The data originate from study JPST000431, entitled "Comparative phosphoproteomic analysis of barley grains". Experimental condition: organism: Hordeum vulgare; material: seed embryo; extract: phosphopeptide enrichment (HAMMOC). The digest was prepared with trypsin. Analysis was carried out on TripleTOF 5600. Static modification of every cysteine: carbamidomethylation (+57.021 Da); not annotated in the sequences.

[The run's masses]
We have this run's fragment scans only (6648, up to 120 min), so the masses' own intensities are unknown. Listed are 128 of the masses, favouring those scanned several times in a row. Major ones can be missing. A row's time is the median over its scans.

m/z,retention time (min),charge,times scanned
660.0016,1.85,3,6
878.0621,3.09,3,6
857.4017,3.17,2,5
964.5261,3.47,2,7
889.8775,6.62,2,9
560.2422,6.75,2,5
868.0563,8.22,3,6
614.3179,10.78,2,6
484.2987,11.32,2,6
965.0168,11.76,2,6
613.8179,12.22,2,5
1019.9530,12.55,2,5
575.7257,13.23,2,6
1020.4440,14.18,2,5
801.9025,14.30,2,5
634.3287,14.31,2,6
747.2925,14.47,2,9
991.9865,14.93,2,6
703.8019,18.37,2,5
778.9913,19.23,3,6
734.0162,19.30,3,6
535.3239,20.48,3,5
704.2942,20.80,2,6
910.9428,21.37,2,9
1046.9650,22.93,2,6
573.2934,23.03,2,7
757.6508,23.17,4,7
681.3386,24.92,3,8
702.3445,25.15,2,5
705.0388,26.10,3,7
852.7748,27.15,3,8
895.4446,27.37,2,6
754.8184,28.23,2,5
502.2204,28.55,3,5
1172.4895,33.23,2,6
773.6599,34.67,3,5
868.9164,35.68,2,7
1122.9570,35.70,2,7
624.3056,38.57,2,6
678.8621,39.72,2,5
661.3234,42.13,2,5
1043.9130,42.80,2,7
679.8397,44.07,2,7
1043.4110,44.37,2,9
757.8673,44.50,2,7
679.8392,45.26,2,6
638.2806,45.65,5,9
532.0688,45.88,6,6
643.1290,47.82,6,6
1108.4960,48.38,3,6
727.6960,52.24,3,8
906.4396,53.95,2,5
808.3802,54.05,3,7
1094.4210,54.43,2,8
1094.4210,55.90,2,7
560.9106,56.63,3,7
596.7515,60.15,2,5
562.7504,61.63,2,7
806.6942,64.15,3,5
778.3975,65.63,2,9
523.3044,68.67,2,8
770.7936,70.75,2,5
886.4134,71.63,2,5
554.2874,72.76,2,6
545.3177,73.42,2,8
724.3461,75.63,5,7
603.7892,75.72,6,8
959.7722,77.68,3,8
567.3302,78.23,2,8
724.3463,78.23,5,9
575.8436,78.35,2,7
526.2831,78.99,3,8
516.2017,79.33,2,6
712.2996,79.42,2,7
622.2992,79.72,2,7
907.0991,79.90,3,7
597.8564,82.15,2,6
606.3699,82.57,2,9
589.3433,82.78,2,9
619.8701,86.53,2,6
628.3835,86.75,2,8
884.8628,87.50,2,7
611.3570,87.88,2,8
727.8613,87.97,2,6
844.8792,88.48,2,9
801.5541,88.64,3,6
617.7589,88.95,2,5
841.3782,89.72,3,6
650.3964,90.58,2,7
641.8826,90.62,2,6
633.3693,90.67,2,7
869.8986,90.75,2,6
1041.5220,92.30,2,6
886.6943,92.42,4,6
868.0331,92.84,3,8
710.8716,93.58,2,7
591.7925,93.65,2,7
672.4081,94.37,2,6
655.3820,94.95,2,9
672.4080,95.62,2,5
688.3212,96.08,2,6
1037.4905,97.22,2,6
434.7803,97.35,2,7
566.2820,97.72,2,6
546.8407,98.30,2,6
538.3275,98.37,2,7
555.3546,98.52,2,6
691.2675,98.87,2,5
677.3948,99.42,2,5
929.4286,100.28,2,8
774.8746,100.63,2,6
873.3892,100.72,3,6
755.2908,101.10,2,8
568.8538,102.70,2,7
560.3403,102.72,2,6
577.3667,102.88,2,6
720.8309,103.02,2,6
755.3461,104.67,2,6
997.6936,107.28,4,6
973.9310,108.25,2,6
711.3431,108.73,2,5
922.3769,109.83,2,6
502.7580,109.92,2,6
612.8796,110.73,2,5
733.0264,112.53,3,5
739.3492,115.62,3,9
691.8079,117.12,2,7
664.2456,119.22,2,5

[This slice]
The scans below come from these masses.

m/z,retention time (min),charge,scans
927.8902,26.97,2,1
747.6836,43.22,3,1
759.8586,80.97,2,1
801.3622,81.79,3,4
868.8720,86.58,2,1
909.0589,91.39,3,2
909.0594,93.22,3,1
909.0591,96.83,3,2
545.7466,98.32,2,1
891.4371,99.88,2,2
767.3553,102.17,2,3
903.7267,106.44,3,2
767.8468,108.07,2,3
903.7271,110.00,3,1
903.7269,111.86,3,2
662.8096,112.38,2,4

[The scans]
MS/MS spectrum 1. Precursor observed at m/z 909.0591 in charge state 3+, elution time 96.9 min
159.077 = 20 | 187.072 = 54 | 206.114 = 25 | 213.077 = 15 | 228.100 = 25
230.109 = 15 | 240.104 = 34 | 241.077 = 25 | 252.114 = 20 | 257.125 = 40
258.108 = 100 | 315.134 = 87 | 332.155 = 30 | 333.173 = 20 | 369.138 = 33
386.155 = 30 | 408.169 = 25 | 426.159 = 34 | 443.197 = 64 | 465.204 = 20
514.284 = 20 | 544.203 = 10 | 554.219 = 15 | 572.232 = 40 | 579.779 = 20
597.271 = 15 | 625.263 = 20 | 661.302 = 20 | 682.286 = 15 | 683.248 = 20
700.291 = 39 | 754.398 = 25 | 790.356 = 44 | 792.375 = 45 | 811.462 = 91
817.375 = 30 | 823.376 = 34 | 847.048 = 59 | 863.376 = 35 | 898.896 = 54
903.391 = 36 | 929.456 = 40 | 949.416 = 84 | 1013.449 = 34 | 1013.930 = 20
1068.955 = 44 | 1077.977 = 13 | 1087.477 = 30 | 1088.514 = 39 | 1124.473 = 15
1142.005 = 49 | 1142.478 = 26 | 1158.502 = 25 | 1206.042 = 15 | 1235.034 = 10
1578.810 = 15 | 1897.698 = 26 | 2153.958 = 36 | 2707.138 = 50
Sequences that fit: {"DAAGQQ(+0.98)QQTAM(+15.99)AGEYAGTHGTEATGEK": "65%", "DAAGQQQ(+0.98)QTAM(+15.99)AGEYAGTHGTEATGEK": "30%"}
Positional isomers that this scan does not fully resolve.
Peak assignments (top candidate):
ion	m/z
a2	159.08
b2	187.07
internal QQ	257.13
b3	258.11
b4	315.13
y3	333.17
b5-NH3	426.16
b5	443.20
b6-H2O	554.22
b6	572.23
y12++	579.78
y13++	661.30
b7-H2O	682.29
b7	700.29
y8	792.38
y17++	863.38
y18++	898.90
parent-NH3+++	903.39
y19++	949.42
y20++	1013.45
y21-NH3++	1068.96
y22++	1142.01
y23++	1206.04
y21	2153.96

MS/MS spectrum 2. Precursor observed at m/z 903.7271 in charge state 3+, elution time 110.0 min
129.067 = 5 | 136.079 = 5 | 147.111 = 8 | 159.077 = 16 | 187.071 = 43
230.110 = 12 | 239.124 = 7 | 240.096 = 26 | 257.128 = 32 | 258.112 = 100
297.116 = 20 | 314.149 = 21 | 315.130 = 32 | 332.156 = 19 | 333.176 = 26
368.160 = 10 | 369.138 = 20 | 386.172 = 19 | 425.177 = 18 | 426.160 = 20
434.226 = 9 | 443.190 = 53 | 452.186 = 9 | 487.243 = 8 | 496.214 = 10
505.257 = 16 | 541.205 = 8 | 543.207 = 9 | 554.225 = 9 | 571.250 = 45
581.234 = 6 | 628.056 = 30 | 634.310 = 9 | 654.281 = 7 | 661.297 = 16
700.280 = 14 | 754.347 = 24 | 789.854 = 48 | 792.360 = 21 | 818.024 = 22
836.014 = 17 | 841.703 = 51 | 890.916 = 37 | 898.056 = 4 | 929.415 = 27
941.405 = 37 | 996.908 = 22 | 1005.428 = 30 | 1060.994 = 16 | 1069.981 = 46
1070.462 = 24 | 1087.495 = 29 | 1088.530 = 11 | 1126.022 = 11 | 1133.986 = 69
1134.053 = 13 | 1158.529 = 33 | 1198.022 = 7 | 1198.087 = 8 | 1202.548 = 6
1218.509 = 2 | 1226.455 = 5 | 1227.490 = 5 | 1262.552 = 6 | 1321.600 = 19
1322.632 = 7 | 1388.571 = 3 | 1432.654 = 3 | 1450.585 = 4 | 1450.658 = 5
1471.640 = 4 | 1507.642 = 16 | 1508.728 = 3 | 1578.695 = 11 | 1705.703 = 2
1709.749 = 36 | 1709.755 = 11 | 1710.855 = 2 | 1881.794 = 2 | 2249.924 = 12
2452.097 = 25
Sequences that fit: {"DAAGQQQ(+0.98)QTAMAGEYAGTHGTEATGEK": "90%", "DAAGQQQQ(+0.98)TAMAGEYAGTHGTEATGEK": "5%"}
Positional isomers that this scan does not fully resolve.
Peak assignments (top candidate):
ion	m/z
y1	147.11
a2	159.08
b2	187.07
a3	230.11
b3-H2O	240.10
b3	258.11
b4-H2O	297.12
b4	315.13
y3	333.18
b5-H2O	425.18
b5-NH3	426.16
y4	434.23
b5	443.19
y5-H2O	487.24
y5	505.26
b6-NH3	554.23
b6	571.25
y6	634.31
y13++	661.30
b7	700.28
y15++	754.35
y16++	789.85
y8	792.36
y24+++	818.02
y25+++	841.70
parent-NH3+++	898.06
y9	929.42
y19++	941.41
y20++	1005.43
y21++	1069.98
y11-NH3	1070.46
y11	1087.50
y22++	1133.99
y12	1158.53
y23++	1198.02
y13	1321.60
b14	1388.57
y14-H2O	1432.65
y14	1450.66
y15	1507.64
y16	1578.70
y17	1709.75
y19	1881.79
y22-NH3	2249.92
y24	2452.10

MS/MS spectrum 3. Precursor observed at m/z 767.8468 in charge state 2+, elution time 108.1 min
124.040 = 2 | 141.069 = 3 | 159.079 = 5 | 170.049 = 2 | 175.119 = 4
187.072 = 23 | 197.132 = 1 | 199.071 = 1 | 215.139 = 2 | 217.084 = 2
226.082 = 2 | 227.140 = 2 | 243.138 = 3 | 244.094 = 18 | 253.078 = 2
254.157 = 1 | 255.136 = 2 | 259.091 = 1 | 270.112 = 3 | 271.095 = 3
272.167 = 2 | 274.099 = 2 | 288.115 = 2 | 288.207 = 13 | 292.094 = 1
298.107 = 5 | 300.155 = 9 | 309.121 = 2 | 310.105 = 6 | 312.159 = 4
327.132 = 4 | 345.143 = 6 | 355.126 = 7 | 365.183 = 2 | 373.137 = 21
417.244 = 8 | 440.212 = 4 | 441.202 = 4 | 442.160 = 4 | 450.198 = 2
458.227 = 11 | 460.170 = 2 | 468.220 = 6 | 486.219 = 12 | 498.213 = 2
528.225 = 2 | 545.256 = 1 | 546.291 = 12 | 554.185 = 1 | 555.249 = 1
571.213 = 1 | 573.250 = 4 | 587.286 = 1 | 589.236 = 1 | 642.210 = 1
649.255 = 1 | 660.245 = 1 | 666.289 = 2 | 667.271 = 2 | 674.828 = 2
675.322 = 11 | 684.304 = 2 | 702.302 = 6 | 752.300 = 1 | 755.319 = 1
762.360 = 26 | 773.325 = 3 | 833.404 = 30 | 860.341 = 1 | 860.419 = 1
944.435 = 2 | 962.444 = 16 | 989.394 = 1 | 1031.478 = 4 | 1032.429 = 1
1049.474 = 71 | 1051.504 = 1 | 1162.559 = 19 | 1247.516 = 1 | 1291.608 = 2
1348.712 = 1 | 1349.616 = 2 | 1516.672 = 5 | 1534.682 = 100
Sequences that fit: {"GEGEISEASEEQ(+0.98)IR": "99%"}
Peak assignments:
ion	m/z
a2	159.08
y1	175.12
b2	187.07
internal SE-H2O	199.07
internal SE	217.08
b3-H2O	226.08
b3	244.09
internal EE	259.09
y2	288.21
internal GEI	300.16
a4	345.14
b4-H2O	355.13
b4	373.14
y3	417.24
a5	458.23
b5	486.22
a6	545.26
y4	546.29
b6-H2O	555.25
b6	573.25
y12-NH3++	666.29
y12++	674.83
y5	675.32
b7	702.30
b8-H2O	755.32
y6	762.36
b8	773.33
y7	833.40
y8-H2O	944.44
y8	962.44
b10	989.39
y9-H2O	1031.48
y9-NH3	1032.43
y9	1049.47
y10	1162.56
b12	1247.52
y11	1291.61
parent	1534.68

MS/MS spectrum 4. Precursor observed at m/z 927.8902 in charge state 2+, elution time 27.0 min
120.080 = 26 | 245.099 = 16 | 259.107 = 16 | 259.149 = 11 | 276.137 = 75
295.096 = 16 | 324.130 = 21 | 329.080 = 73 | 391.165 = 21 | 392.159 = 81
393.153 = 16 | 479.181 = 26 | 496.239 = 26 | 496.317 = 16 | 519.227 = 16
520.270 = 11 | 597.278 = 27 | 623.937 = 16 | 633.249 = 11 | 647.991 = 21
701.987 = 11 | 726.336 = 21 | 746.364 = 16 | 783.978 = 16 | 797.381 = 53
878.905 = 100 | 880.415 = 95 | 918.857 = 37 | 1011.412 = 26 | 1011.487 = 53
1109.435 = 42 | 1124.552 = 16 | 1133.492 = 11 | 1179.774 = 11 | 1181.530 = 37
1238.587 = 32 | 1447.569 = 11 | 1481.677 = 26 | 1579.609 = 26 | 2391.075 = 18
Sequences that fit: {"FQDQGGIMT(+79.97)AETGTYR": "95%"}
Peak assignments:
ion	m/z
Imm-F	120.08
b2-NH3	259.11
b2	276.14
b3	391.17
b4	519.23
y6	726.34
b7	746.36
y7	797.38
parent-H3PO4++	878.91
y8-H3PO4	880.42
y9	1109.44
y10-H3PO4	1124.55
y12-H3PO4	1238.59
y13-NH3	1447.57
y14-H3PO4	1481.68

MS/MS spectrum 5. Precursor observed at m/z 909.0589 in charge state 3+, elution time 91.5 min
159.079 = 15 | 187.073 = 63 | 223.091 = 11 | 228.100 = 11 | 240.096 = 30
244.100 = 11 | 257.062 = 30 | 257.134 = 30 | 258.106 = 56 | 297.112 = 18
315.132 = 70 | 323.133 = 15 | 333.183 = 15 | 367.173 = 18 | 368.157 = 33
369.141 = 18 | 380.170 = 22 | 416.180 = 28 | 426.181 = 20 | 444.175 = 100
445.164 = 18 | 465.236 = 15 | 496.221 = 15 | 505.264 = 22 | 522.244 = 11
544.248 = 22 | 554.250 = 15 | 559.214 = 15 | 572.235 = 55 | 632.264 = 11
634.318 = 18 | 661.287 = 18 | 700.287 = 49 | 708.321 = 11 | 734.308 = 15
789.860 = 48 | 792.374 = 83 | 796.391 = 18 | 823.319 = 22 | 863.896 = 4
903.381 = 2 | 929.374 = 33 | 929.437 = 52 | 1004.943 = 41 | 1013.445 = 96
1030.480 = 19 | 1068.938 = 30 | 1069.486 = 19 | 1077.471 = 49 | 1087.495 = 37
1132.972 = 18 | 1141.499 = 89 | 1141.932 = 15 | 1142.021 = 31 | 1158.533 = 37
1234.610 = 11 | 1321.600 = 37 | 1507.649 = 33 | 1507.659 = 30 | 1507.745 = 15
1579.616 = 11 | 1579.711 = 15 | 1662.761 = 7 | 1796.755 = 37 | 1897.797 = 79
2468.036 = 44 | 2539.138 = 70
Against scan 2, this peptide measures about 16.00 Da heavier. Shared peaks include that scan's y5, y8, y9, y11, y12, y13, y15 and y16++. Shifted by that mass, divided by the ion's charge: scan 2's y19 to 1897.80, y20++ to 1013.45.
Sequences that fit: {"DAAGQ(+0.98)QQQTAM(+15.99)AGEYAGTHGTEATGEK": "98%"}
Peak assignments:
ion	m/z
a2	159.08
b2	187.07
b3-H2O	240.10
b3	258.11
b4	315.13
y3	333.18
internal AGTH	367.17
a5	416.18
b5	444.18
y5	505.26
y11++	544.25
b6	572.24
b7	700.29
y16++	789.86
y8	792.37
parent-NH3+++	903.38
y9	929.44
y20-NH3++	1004.94
y20++	1013.45
y10	1030.48
y11-H2O	1069.49
y21++	1077.47
y11	1087.50
y22-NH3++	1132.97
y22++	1141.50
y12	1158.53
y13	1321.60
y15	1507.66
b18	1796.76
y19	1897.80
y24	2468.04
y25	2539.14

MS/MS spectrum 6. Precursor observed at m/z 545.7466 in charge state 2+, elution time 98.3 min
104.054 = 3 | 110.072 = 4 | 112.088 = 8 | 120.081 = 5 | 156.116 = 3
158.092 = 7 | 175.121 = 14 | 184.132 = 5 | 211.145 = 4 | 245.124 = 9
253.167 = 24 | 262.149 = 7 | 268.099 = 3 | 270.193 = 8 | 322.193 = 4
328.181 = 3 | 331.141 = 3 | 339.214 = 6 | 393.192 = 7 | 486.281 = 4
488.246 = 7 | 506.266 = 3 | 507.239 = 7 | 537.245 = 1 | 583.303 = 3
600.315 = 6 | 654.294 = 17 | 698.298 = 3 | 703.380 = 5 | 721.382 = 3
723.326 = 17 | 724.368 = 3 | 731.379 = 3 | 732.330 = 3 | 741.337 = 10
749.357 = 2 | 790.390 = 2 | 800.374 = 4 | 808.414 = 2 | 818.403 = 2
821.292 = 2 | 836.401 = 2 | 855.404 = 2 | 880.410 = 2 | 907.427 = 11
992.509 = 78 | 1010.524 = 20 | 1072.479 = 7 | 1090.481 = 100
Sequences that fit: {"LRS(+79.97)FNMSR": "99%"}
Peak assignments:
ion	m/z
Imm-M	104.05
Imm-F	120.08
y1-NH3	158.09
y1	175.12
y2-NH3	245.12
b2-NH3	253.17
y2	262.15
b2	270.19
b3-H3PO4	339.21
y3	393.19
b4-H3PO4	486.28
y4	507.24
b5-H3PO4	600.32
y5	654.29
b5	698.30
y6-H3PO4	723.33
b6-H3PO4	731.38
b7-H3PO4	818.40
y6	821.29
parent	1090.48

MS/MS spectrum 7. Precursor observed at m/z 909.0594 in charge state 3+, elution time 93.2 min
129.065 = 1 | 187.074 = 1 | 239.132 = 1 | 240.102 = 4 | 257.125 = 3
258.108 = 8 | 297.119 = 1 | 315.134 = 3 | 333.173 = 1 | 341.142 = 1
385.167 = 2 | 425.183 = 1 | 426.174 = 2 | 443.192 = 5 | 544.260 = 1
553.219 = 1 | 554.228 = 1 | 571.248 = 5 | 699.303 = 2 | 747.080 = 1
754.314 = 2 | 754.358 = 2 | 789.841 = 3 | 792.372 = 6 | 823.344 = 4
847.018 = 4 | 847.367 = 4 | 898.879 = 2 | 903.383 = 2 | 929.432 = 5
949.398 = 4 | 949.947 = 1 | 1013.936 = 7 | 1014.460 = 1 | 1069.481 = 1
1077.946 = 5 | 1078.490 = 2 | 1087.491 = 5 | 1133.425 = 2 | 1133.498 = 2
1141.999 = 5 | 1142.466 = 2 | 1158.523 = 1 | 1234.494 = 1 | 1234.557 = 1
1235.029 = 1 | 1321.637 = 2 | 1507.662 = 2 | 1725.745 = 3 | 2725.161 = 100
Same precursor as scan 5, but 2 min later. A modification may sit on another residue here, which would move the fragments between the two sites. Shared peaks include that scan's b3, b4, y8, y9, y11, y11++, y12 and y15.
Sequences that fit: {"DAAGQQQQ(+0.98)TAM(+15.99)AGEYAGTHGTEATGEK": "95%"}
Peak assignments:
ion	m/z
b2	187.07
b3-H2O	240.10
internal AGQ	257.13
b3	258.11
b4-H2O	297.12
b4	315.13
y3	333.17
b5-H2O	425.18
b5	443.19
y11++	544.26
b6-NH3	554.23
b6	571.25
b7	699.30
y16++	789.84
y8	792.37
y18++	898.88
parent-NH3+++	903.38
y9	929.43
y19++	949.40
y20++	1013.94
y11-H2O	1069.48
y21++	1077.95
y11	1087.49
y22-NH3++	1133.50
y22++	1142.00
y12	1158.52
y24++	1234.56
y15	1507.66
y17	1725.75
parent	2725.16

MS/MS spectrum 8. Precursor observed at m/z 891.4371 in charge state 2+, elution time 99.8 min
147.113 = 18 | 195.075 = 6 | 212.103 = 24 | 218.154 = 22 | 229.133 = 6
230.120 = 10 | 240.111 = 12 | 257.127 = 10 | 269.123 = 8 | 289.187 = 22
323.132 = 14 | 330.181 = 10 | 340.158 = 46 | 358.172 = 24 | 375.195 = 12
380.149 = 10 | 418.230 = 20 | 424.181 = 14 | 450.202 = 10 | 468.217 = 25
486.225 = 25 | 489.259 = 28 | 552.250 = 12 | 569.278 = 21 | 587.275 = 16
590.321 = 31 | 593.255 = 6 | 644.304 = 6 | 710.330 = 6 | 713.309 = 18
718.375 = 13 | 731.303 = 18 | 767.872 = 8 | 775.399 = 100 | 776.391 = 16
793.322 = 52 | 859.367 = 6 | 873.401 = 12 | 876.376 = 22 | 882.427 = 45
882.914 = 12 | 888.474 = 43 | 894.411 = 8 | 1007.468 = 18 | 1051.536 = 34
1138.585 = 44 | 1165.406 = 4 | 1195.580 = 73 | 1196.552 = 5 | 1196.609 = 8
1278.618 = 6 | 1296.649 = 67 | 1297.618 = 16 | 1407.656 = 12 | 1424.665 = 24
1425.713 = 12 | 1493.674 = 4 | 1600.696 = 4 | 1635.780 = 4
Sequences that fit: {"GTAQQTGSYIGQTAEAAK": "99%"}
Peak assignments:
ion	m/z
y1	147.11
b3-H2O	212.10
y2	218.15
internal QQ	257.13
y3	289.19
b4-H2O	340.16
b4	358.17
y4	418.23
b5-H2O	468.22
b5	486.23
y5	489.26
b6-H2O	569.28
b6	587.28
y6	590.32
b7	644.30
b8-H2O	713.31
y7	718.38
y15-H2O++	767.87
y8	775.40
b9-H2O	876.38
parent-H2O++	882.43
parent-NH3++	882.91
y9	888.47
b9	894.41
b10	1007.47
y10	1051.54
y11	1138.59
y12	1195.58
y13-H2O	1278.62
y13	1296.65
y14-NH3	1407.66
b15	1493.67
b17	1635.78

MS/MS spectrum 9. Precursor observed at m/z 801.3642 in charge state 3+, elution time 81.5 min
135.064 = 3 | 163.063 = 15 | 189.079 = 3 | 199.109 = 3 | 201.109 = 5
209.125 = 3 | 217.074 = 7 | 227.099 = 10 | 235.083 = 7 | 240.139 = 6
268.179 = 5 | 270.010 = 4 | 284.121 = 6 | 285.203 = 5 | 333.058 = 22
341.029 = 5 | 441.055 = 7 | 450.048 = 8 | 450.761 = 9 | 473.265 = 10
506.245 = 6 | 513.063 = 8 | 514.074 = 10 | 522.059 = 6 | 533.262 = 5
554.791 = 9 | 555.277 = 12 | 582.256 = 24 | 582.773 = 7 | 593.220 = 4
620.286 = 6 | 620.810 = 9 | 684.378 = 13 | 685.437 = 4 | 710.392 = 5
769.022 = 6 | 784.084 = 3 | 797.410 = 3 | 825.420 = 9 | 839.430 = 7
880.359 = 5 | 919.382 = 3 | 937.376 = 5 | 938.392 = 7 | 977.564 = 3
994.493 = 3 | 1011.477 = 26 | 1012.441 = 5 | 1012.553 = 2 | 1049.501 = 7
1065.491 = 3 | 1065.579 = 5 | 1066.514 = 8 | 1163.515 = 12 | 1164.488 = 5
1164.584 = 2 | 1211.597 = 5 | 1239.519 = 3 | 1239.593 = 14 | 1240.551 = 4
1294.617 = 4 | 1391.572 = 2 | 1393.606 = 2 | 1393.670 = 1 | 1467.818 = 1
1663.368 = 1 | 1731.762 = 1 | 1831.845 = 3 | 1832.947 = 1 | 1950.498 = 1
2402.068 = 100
Sequences that fit: {"KRPAQEDGEPMPEGPET(+79.97)PTQK": "90%"}
Peak assignments:
ion	m/z
b2-NH3	268.18
b2	285.20
y4	473.27
b9++	506.25
y10-H3PO4++	533.26
y10++	582.26
b11++	620.29
b6	710.39
b7	825.42
y8-H3PO4	839.43
y8-H2O	919.38
b9	1011.48
y10	1163.52
b11	1239.59
y12	1391.57
b16-NH3	1731.76
b17-H3PO4	1831.85
parent	2402.07

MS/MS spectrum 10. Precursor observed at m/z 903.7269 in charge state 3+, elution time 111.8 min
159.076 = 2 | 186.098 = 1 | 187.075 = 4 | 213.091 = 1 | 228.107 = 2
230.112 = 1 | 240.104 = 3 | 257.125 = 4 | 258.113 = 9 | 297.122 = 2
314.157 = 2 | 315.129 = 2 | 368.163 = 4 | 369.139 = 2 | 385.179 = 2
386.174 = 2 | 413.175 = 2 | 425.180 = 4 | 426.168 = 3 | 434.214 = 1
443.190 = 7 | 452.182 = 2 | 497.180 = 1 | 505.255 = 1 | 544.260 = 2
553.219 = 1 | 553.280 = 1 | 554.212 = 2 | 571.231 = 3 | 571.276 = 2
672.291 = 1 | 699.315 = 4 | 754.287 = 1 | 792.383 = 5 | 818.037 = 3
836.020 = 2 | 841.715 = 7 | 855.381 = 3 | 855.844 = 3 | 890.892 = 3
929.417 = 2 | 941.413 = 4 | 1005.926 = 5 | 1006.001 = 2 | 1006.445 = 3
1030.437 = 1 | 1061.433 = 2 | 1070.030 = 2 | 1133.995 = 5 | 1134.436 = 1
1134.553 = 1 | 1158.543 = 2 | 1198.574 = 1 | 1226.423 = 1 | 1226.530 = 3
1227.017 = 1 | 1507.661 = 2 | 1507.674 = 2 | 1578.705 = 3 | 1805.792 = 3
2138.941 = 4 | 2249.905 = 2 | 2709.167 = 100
Same precursor as scan 2, but 2 min later. A modification may sit on another residue here, which would move the fragments between the two sites. Recurring here: scan 2's b5, y5, y9, y12, y15, y16, y19++ and y22++.
Sequences that fit: {"DAAGQQQQ(+0.98)TAMAGEYAGTHGTEATGEK": "80%", "DAAGQQQ(+0.98)QTAMAGEYAGTHGTEATGEK": "10%", "DAAGQQ(+0.98)QQTAMAGEYAGTHGTEATGEK": "5%"}
Positional isomers that this scan does not fully resolve.
Peak assignments (top candidate):
ion	m/z
a2	159.08
b2	187.08
a3	230.11
internal AGQ	257.13
b3	258.11
b4-H2O	297.12
b4	315.13
b5-H2O	425.18
b5-NH3	426.17
b5	443.19
y5	505.26
y11++	544.26
b6-NH3	554.21
b7	699.32
y8	792.38
y17++	855.38
y18++	890.89
y9	929.42
y19++	941.41
y20++	1005.93
y22++	1134.00
y12	1158.54
y24++	1226.53
y15	1507.66
y16	1578.71
y21	2138.94
parent	2709.17

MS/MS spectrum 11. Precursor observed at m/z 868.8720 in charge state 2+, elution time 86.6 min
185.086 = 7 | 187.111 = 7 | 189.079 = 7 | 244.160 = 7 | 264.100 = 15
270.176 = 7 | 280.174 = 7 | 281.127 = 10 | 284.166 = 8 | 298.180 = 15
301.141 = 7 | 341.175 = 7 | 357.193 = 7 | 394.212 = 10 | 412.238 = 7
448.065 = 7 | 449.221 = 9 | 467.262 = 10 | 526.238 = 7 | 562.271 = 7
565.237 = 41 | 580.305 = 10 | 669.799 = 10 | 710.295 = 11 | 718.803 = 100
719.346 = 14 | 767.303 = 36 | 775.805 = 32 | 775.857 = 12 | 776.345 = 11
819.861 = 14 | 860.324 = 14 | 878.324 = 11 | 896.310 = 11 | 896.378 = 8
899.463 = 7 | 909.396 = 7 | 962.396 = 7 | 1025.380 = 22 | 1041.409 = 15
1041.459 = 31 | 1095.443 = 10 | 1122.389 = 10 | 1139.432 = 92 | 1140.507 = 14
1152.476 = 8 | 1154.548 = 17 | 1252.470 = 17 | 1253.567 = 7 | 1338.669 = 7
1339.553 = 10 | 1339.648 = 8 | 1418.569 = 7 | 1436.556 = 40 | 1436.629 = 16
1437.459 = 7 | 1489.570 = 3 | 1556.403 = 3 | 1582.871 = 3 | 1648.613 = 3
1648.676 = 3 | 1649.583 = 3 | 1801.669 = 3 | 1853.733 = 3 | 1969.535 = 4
Sequences that fit: {"VSNPSINEESDGPS(+79.97)PK": "99%"}
Peak assignments:
ion	m/z
b2	187.11
internal PSI	298.18
y5-H3PO4	467.26
y5	565.24
b6-H2O	580.31
y13-NH3++	710.30
y13++	718.80
y7	767.30
y8-H2O	878.32
y9	1025.38
y10-H3PO4	1041.46
y10-NH3	1122.39
y10	1139.43
y11-H3PO4	1154.55
y12	1339.55
y13-H2O	1418.57

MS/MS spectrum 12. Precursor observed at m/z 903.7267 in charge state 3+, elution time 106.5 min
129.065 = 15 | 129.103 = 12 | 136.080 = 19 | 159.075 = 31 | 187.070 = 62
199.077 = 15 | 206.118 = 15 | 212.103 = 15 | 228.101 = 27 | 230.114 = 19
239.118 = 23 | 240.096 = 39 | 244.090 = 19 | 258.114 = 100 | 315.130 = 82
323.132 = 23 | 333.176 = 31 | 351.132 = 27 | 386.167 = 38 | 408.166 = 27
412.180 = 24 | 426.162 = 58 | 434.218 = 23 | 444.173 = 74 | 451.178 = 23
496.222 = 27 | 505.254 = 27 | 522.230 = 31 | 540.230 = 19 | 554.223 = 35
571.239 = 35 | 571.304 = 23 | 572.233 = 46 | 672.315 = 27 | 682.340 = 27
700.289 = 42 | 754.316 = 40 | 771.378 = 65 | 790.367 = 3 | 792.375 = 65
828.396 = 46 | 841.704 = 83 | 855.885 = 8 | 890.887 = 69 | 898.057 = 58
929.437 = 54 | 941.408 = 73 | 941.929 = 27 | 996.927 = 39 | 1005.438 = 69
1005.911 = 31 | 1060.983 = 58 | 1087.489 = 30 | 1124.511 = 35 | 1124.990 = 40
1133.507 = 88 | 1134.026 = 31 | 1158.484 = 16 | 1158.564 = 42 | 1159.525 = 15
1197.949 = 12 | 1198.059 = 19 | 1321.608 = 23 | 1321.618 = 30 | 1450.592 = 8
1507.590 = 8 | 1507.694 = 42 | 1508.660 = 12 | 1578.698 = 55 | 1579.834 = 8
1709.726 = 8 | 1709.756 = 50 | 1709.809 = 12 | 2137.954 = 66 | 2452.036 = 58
Same precursor as scan 2, but 3 min earlier. A modification may sit on another residue here, which would move the fragments between the two sites. Recurring here: that scan's y9, y11, y13, y16, y17, y19++, y20++ and y25+++.
Sequences that fit: {"DAAGQ(+0.98)QQQTAMAGEYAGTHGTEATGEK": "98%"}
Peak assignments:
ion	m/z
internal AG	129.07
y1-H2O	129.10
a2	159.08
b2	187.07
a3	230.11
b3-H2O	240.10
b4	315.13
y3	333.18
internal Q(+0.98)QQ	386.17
b5-H2O	426.16
y4	434.22
b5	444.17
y5	505.25
b6-H2O	554.22
b6	572.23
b7	700.29
y8	792.38
y25+++	841.70
y18++	890.89
parent-NH3+++	898.06
y9	929.44
y19++	941.41
y20-NH3++	996.93
y20++	1005.44
y21-NH3++	1060.98
y11	1087.49
y22-H2O++	1124.51
y22-NH3++	1124.99
y22++	1133.51
y13	1321.61
y15	1507.69
y16	1578.70
y17	1709.76
y21	2137.95
y24	2452.04

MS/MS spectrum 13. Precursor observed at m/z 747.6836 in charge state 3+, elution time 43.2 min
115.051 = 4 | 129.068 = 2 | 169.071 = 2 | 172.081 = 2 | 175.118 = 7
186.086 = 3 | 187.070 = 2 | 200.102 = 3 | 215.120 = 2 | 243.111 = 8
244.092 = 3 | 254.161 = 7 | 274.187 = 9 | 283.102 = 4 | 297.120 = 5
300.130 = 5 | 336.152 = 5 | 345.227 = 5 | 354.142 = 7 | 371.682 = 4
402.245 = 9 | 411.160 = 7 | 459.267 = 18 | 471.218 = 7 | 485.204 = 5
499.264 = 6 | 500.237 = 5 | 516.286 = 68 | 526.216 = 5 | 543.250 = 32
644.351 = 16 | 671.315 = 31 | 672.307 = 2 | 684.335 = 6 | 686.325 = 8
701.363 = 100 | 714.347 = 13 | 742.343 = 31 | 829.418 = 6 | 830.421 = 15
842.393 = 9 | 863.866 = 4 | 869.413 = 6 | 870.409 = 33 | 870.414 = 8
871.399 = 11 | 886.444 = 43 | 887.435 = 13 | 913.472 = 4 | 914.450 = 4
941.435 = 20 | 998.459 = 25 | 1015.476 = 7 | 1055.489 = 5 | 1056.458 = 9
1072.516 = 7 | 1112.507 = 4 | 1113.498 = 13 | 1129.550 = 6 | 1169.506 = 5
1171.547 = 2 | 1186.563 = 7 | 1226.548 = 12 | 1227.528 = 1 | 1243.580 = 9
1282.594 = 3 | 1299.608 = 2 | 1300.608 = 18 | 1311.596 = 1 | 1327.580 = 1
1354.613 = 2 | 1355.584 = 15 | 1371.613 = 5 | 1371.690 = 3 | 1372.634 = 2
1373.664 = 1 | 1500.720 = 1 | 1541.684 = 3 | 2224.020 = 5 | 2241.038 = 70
Sequences that fit: {"RPSSDQAQAGGGGGQ(+0.98)GQGQGGGAVR": "85%", "RPSSDQAQAGGGGGQGQ(+0.98)GQGGGAVR": "15%"}
Positional isomers that this scan does not fully resolve.
Peak assignments (top candidate):
ion	m/z
internal GG	115.05
y1	175.12
internal GQ	186.09
internal GQ(+0.98)	187.07
internal QA	200.10
internal GQG	243.11
internal DQ	244.09
b2	254.16
y2	274.19
internal GQGG	300.13
y3	345.23
b7++	371.68
y4	402.25
y5	459.27
b9++	471.22
y6-NH3	499.26
y6	516.29
b5-NH3	526.22
b5	543.25
y7	644.35
b6	671.32
y8-NH3	684.34
y17++	686.33
y8	701.36
a7	714.35
b7	742.34
y9	829.42
y10-NH3	869.41
b8	870.41
y10	886.44
b9	941.44
b10	998.46
y11	1015.48
b11	1055.49
y12	1072.52
b12	1112.51
y13	1129.55
b13	1169.51
y14	1186.56
b14	1226.55
y15	1243.58
y16	1300.61
y17-NH3	1354.61
b15	1355.58
y17	1371.61
parent	2241.04

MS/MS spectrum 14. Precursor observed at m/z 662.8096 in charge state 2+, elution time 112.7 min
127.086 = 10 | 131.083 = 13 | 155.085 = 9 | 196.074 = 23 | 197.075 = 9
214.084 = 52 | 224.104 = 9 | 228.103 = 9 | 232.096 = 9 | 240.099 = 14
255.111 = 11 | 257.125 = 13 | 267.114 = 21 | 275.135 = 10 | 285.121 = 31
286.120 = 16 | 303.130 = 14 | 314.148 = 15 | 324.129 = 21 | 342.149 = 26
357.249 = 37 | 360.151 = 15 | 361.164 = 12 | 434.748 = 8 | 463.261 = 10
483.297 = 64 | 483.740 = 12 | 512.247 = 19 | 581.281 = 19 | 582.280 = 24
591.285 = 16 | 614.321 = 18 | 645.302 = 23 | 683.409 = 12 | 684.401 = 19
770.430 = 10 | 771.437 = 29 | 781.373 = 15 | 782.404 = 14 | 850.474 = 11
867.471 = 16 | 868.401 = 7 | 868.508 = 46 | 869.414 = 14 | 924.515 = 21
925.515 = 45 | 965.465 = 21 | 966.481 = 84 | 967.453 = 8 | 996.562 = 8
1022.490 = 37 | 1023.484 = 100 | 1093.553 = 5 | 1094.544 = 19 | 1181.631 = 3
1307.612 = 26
Sequences that fit: {"GSSAGPSSLGS(+79.97)PLK": "98%"}
Peak assignments:
ion	m/z
b3-H2O	214.08
b3	232.10
a4	275.14
b4-H2O	285.12
b4	303.13
y3	357.25
b5	360.15
y5-H3PO4	483.30
y12-NH3++	582.28
y7-H3PO4	683.41
y8-H3PO4	770.43
y7	781.37
y8	868.40
y10-H3PO4	924.52
y9	965.47
b12-H3PO4	967.45
y10	1022.49

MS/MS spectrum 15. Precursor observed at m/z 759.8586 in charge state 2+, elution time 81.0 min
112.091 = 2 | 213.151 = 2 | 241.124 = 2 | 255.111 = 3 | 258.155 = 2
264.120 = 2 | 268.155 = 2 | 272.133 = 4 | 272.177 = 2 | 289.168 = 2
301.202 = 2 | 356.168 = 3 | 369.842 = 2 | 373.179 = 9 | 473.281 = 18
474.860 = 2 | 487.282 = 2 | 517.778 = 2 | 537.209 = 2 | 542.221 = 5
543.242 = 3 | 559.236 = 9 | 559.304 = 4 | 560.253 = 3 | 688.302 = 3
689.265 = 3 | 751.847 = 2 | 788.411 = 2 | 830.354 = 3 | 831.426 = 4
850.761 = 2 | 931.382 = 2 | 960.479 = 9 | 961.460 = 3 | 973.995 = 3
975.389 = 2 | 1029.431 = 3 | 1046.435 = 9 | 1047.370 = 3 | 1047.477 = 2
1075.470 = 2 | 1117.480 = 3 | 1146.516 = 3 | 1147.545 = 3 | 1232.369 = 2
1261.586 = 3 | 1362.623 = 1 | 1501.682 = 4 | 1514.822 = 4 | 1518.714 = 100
Sequences that fit: {"RTDADEAATDAINR": "99%"}
Peak assignments:
ion	m/z
b2	258.16
y2-NH3	272.13
b3	373.18
y4	473.28
b5-NH3	542.22
b5	559.24
b6	688.30
b8	830.35
y8	831.43
y9	960.48
b10-NH3	1029.43
b10	1046.44
b11	1117.48
y12	1261.59
y13	1362.62
parent	1518.71

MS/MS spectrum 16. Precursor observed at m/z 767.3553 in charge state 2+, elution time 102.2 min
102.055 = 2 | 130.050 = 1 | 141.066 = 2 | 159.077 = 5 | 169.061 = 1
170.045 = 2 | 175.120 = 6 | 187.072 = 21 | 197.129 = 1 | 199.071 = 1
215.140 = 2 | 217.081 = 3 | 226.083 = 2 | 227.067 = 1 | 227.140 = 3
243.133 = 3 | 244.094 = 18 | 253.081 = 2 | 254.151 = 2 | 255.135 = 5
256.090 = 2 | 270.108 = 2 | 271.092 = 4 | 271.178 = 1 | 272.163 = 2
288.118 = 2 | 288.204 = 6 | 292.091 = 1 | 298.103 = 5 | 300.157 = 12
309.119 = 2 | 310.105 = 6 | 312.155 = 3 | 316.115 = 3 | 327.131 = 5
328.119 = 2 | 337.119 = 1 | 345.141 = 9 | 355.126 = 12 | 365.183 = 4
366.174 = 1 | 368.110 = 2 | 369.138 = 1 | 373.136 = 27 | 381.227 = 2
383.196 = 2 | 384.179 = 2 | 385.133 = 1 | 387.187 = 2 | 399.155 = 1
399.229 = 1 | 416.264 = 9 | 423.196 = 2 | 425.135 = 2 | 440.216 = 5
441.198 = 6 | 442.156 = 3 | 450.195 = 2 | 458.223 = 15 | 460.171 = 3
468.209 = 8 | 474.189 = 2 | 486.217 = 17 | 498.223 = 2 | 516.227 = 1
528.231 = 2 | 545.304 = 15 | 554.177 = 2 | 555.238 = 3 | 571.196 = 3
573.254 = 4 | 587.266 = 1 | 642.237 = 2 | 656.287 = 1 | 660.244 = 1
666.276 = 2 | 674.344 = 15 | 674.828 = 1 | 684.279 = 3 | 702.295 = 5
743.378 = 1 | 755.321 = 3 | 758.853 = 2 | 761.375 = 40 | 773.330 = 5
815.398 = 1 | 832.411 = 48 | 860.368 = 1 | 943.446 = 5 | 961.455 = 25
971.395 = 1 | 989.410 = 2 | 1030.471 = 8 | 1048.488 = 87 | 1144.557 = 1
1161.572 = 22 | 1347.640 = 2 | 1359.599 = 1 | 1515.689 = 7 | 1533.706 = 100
Compared with scan 3, this peptide measures about 0.98 Da lighter. Recurring here: that scan's b4, b5, b6, b7, b8, b10, y1 and y2. Shifted by that mass: that scan's y3 to 416.26, y4 to 545.30, y5 to 674.34, y6 to 761.38, y7 to 832.41.
Sequences that fit: {"GEGEISEASEEQIR": "99%"}
Peak assignments:
ion	m/z
Imm-E	102.06
a2	159.08
b2-H2O	169.06
y1	175.12
b2	187.07
internal SE-H2O	199.07
internal EI-CO	215.14
internal SE	217.08
b3-H2O	226.08
internal EI	243.13
b3	244.09
internal SEA-H2O	270.11
y2-NH3	271.18
internal SEA	288.12
y2	288.20
internal EGE-H2O	298.10
internal GEI	300.16
internal EGE	316.12
a4	345.14
b4-H2O	355.13
b4	373.14
internal GEIS	387.19
y3-NH3	399.23
y3	416.26
a5	458.22
b5-H2O	468.21
b5	486.22
y9-NH3++	516.23
y4	545.30
b6-H2O	555.24
b6	573.25
y5	674.34
b7-H2O	684.28
b7	702.30
y6-H2O	743.38
b8-H2O	755.32
parent-NH3++	758.85
y6	761.38
b8	773.33
y7-NH3	815.40
y7	832.41
b9	860.37
y8-H2O	943.45
y8	961.46
b10-H2O	971.40
b10	989.41
y9-H2O	1030.47
y9	1048.49
y10-NH3	1144.56
y10	1161.57
y12	1347.64
b13	1359.60
parent	1533.71

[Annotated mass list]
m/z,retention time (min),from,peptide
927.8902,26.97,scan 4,FQDQGGIMT(+79.97)AETGTYR
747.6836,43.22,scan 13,RPSSDQAQAGGGGGQ(+0.98)GQGQGGGAVR (site uncertain)
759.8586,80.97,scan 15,RTDADEAATDAINR
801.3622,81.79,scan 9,KRPAQEDGEPMPEGPET(+79.97)PTQK
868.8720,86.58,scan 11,VSNPSINEESDGPS(+79.97)PK
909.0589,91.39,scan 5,DAAGQ(+0.98)QQQTAM(+15.99)AGEYAGTHGTEATGEK
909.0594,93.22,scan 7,DAAGQQQQ(+0.98)TAM(+15.99)AGEYAGTHGTEATGEK
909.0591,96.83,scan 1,DAAGQQ(+0.98)QQTAM(+15.99)AGEYAGTHGTEATGEK (site uncertain)
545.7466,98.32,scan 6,LRS(+79.97)FNMSR
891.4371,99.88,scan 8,GTAQQTGSYIGQTAEAAK
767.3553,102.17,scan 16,GEGEISEASEEQIR
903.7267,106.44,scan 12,DAAGQ(+0.98)QQQTAMAGEYAGTHGTEATGEK
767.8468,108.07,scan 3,GEGEISEASEEQ(+0.98)IR
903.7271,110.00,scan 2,DAAGQQQ(+0.98)QTAMAGEYAGTHGTEATGEK (site uncertain)
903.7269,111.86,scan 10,DAAGQQQQ(+0.98)TAMAGEYAGTHGTEATGEK (site uncertain)
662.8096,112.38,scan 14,GSSAGPSSLGS(+79.97)PLK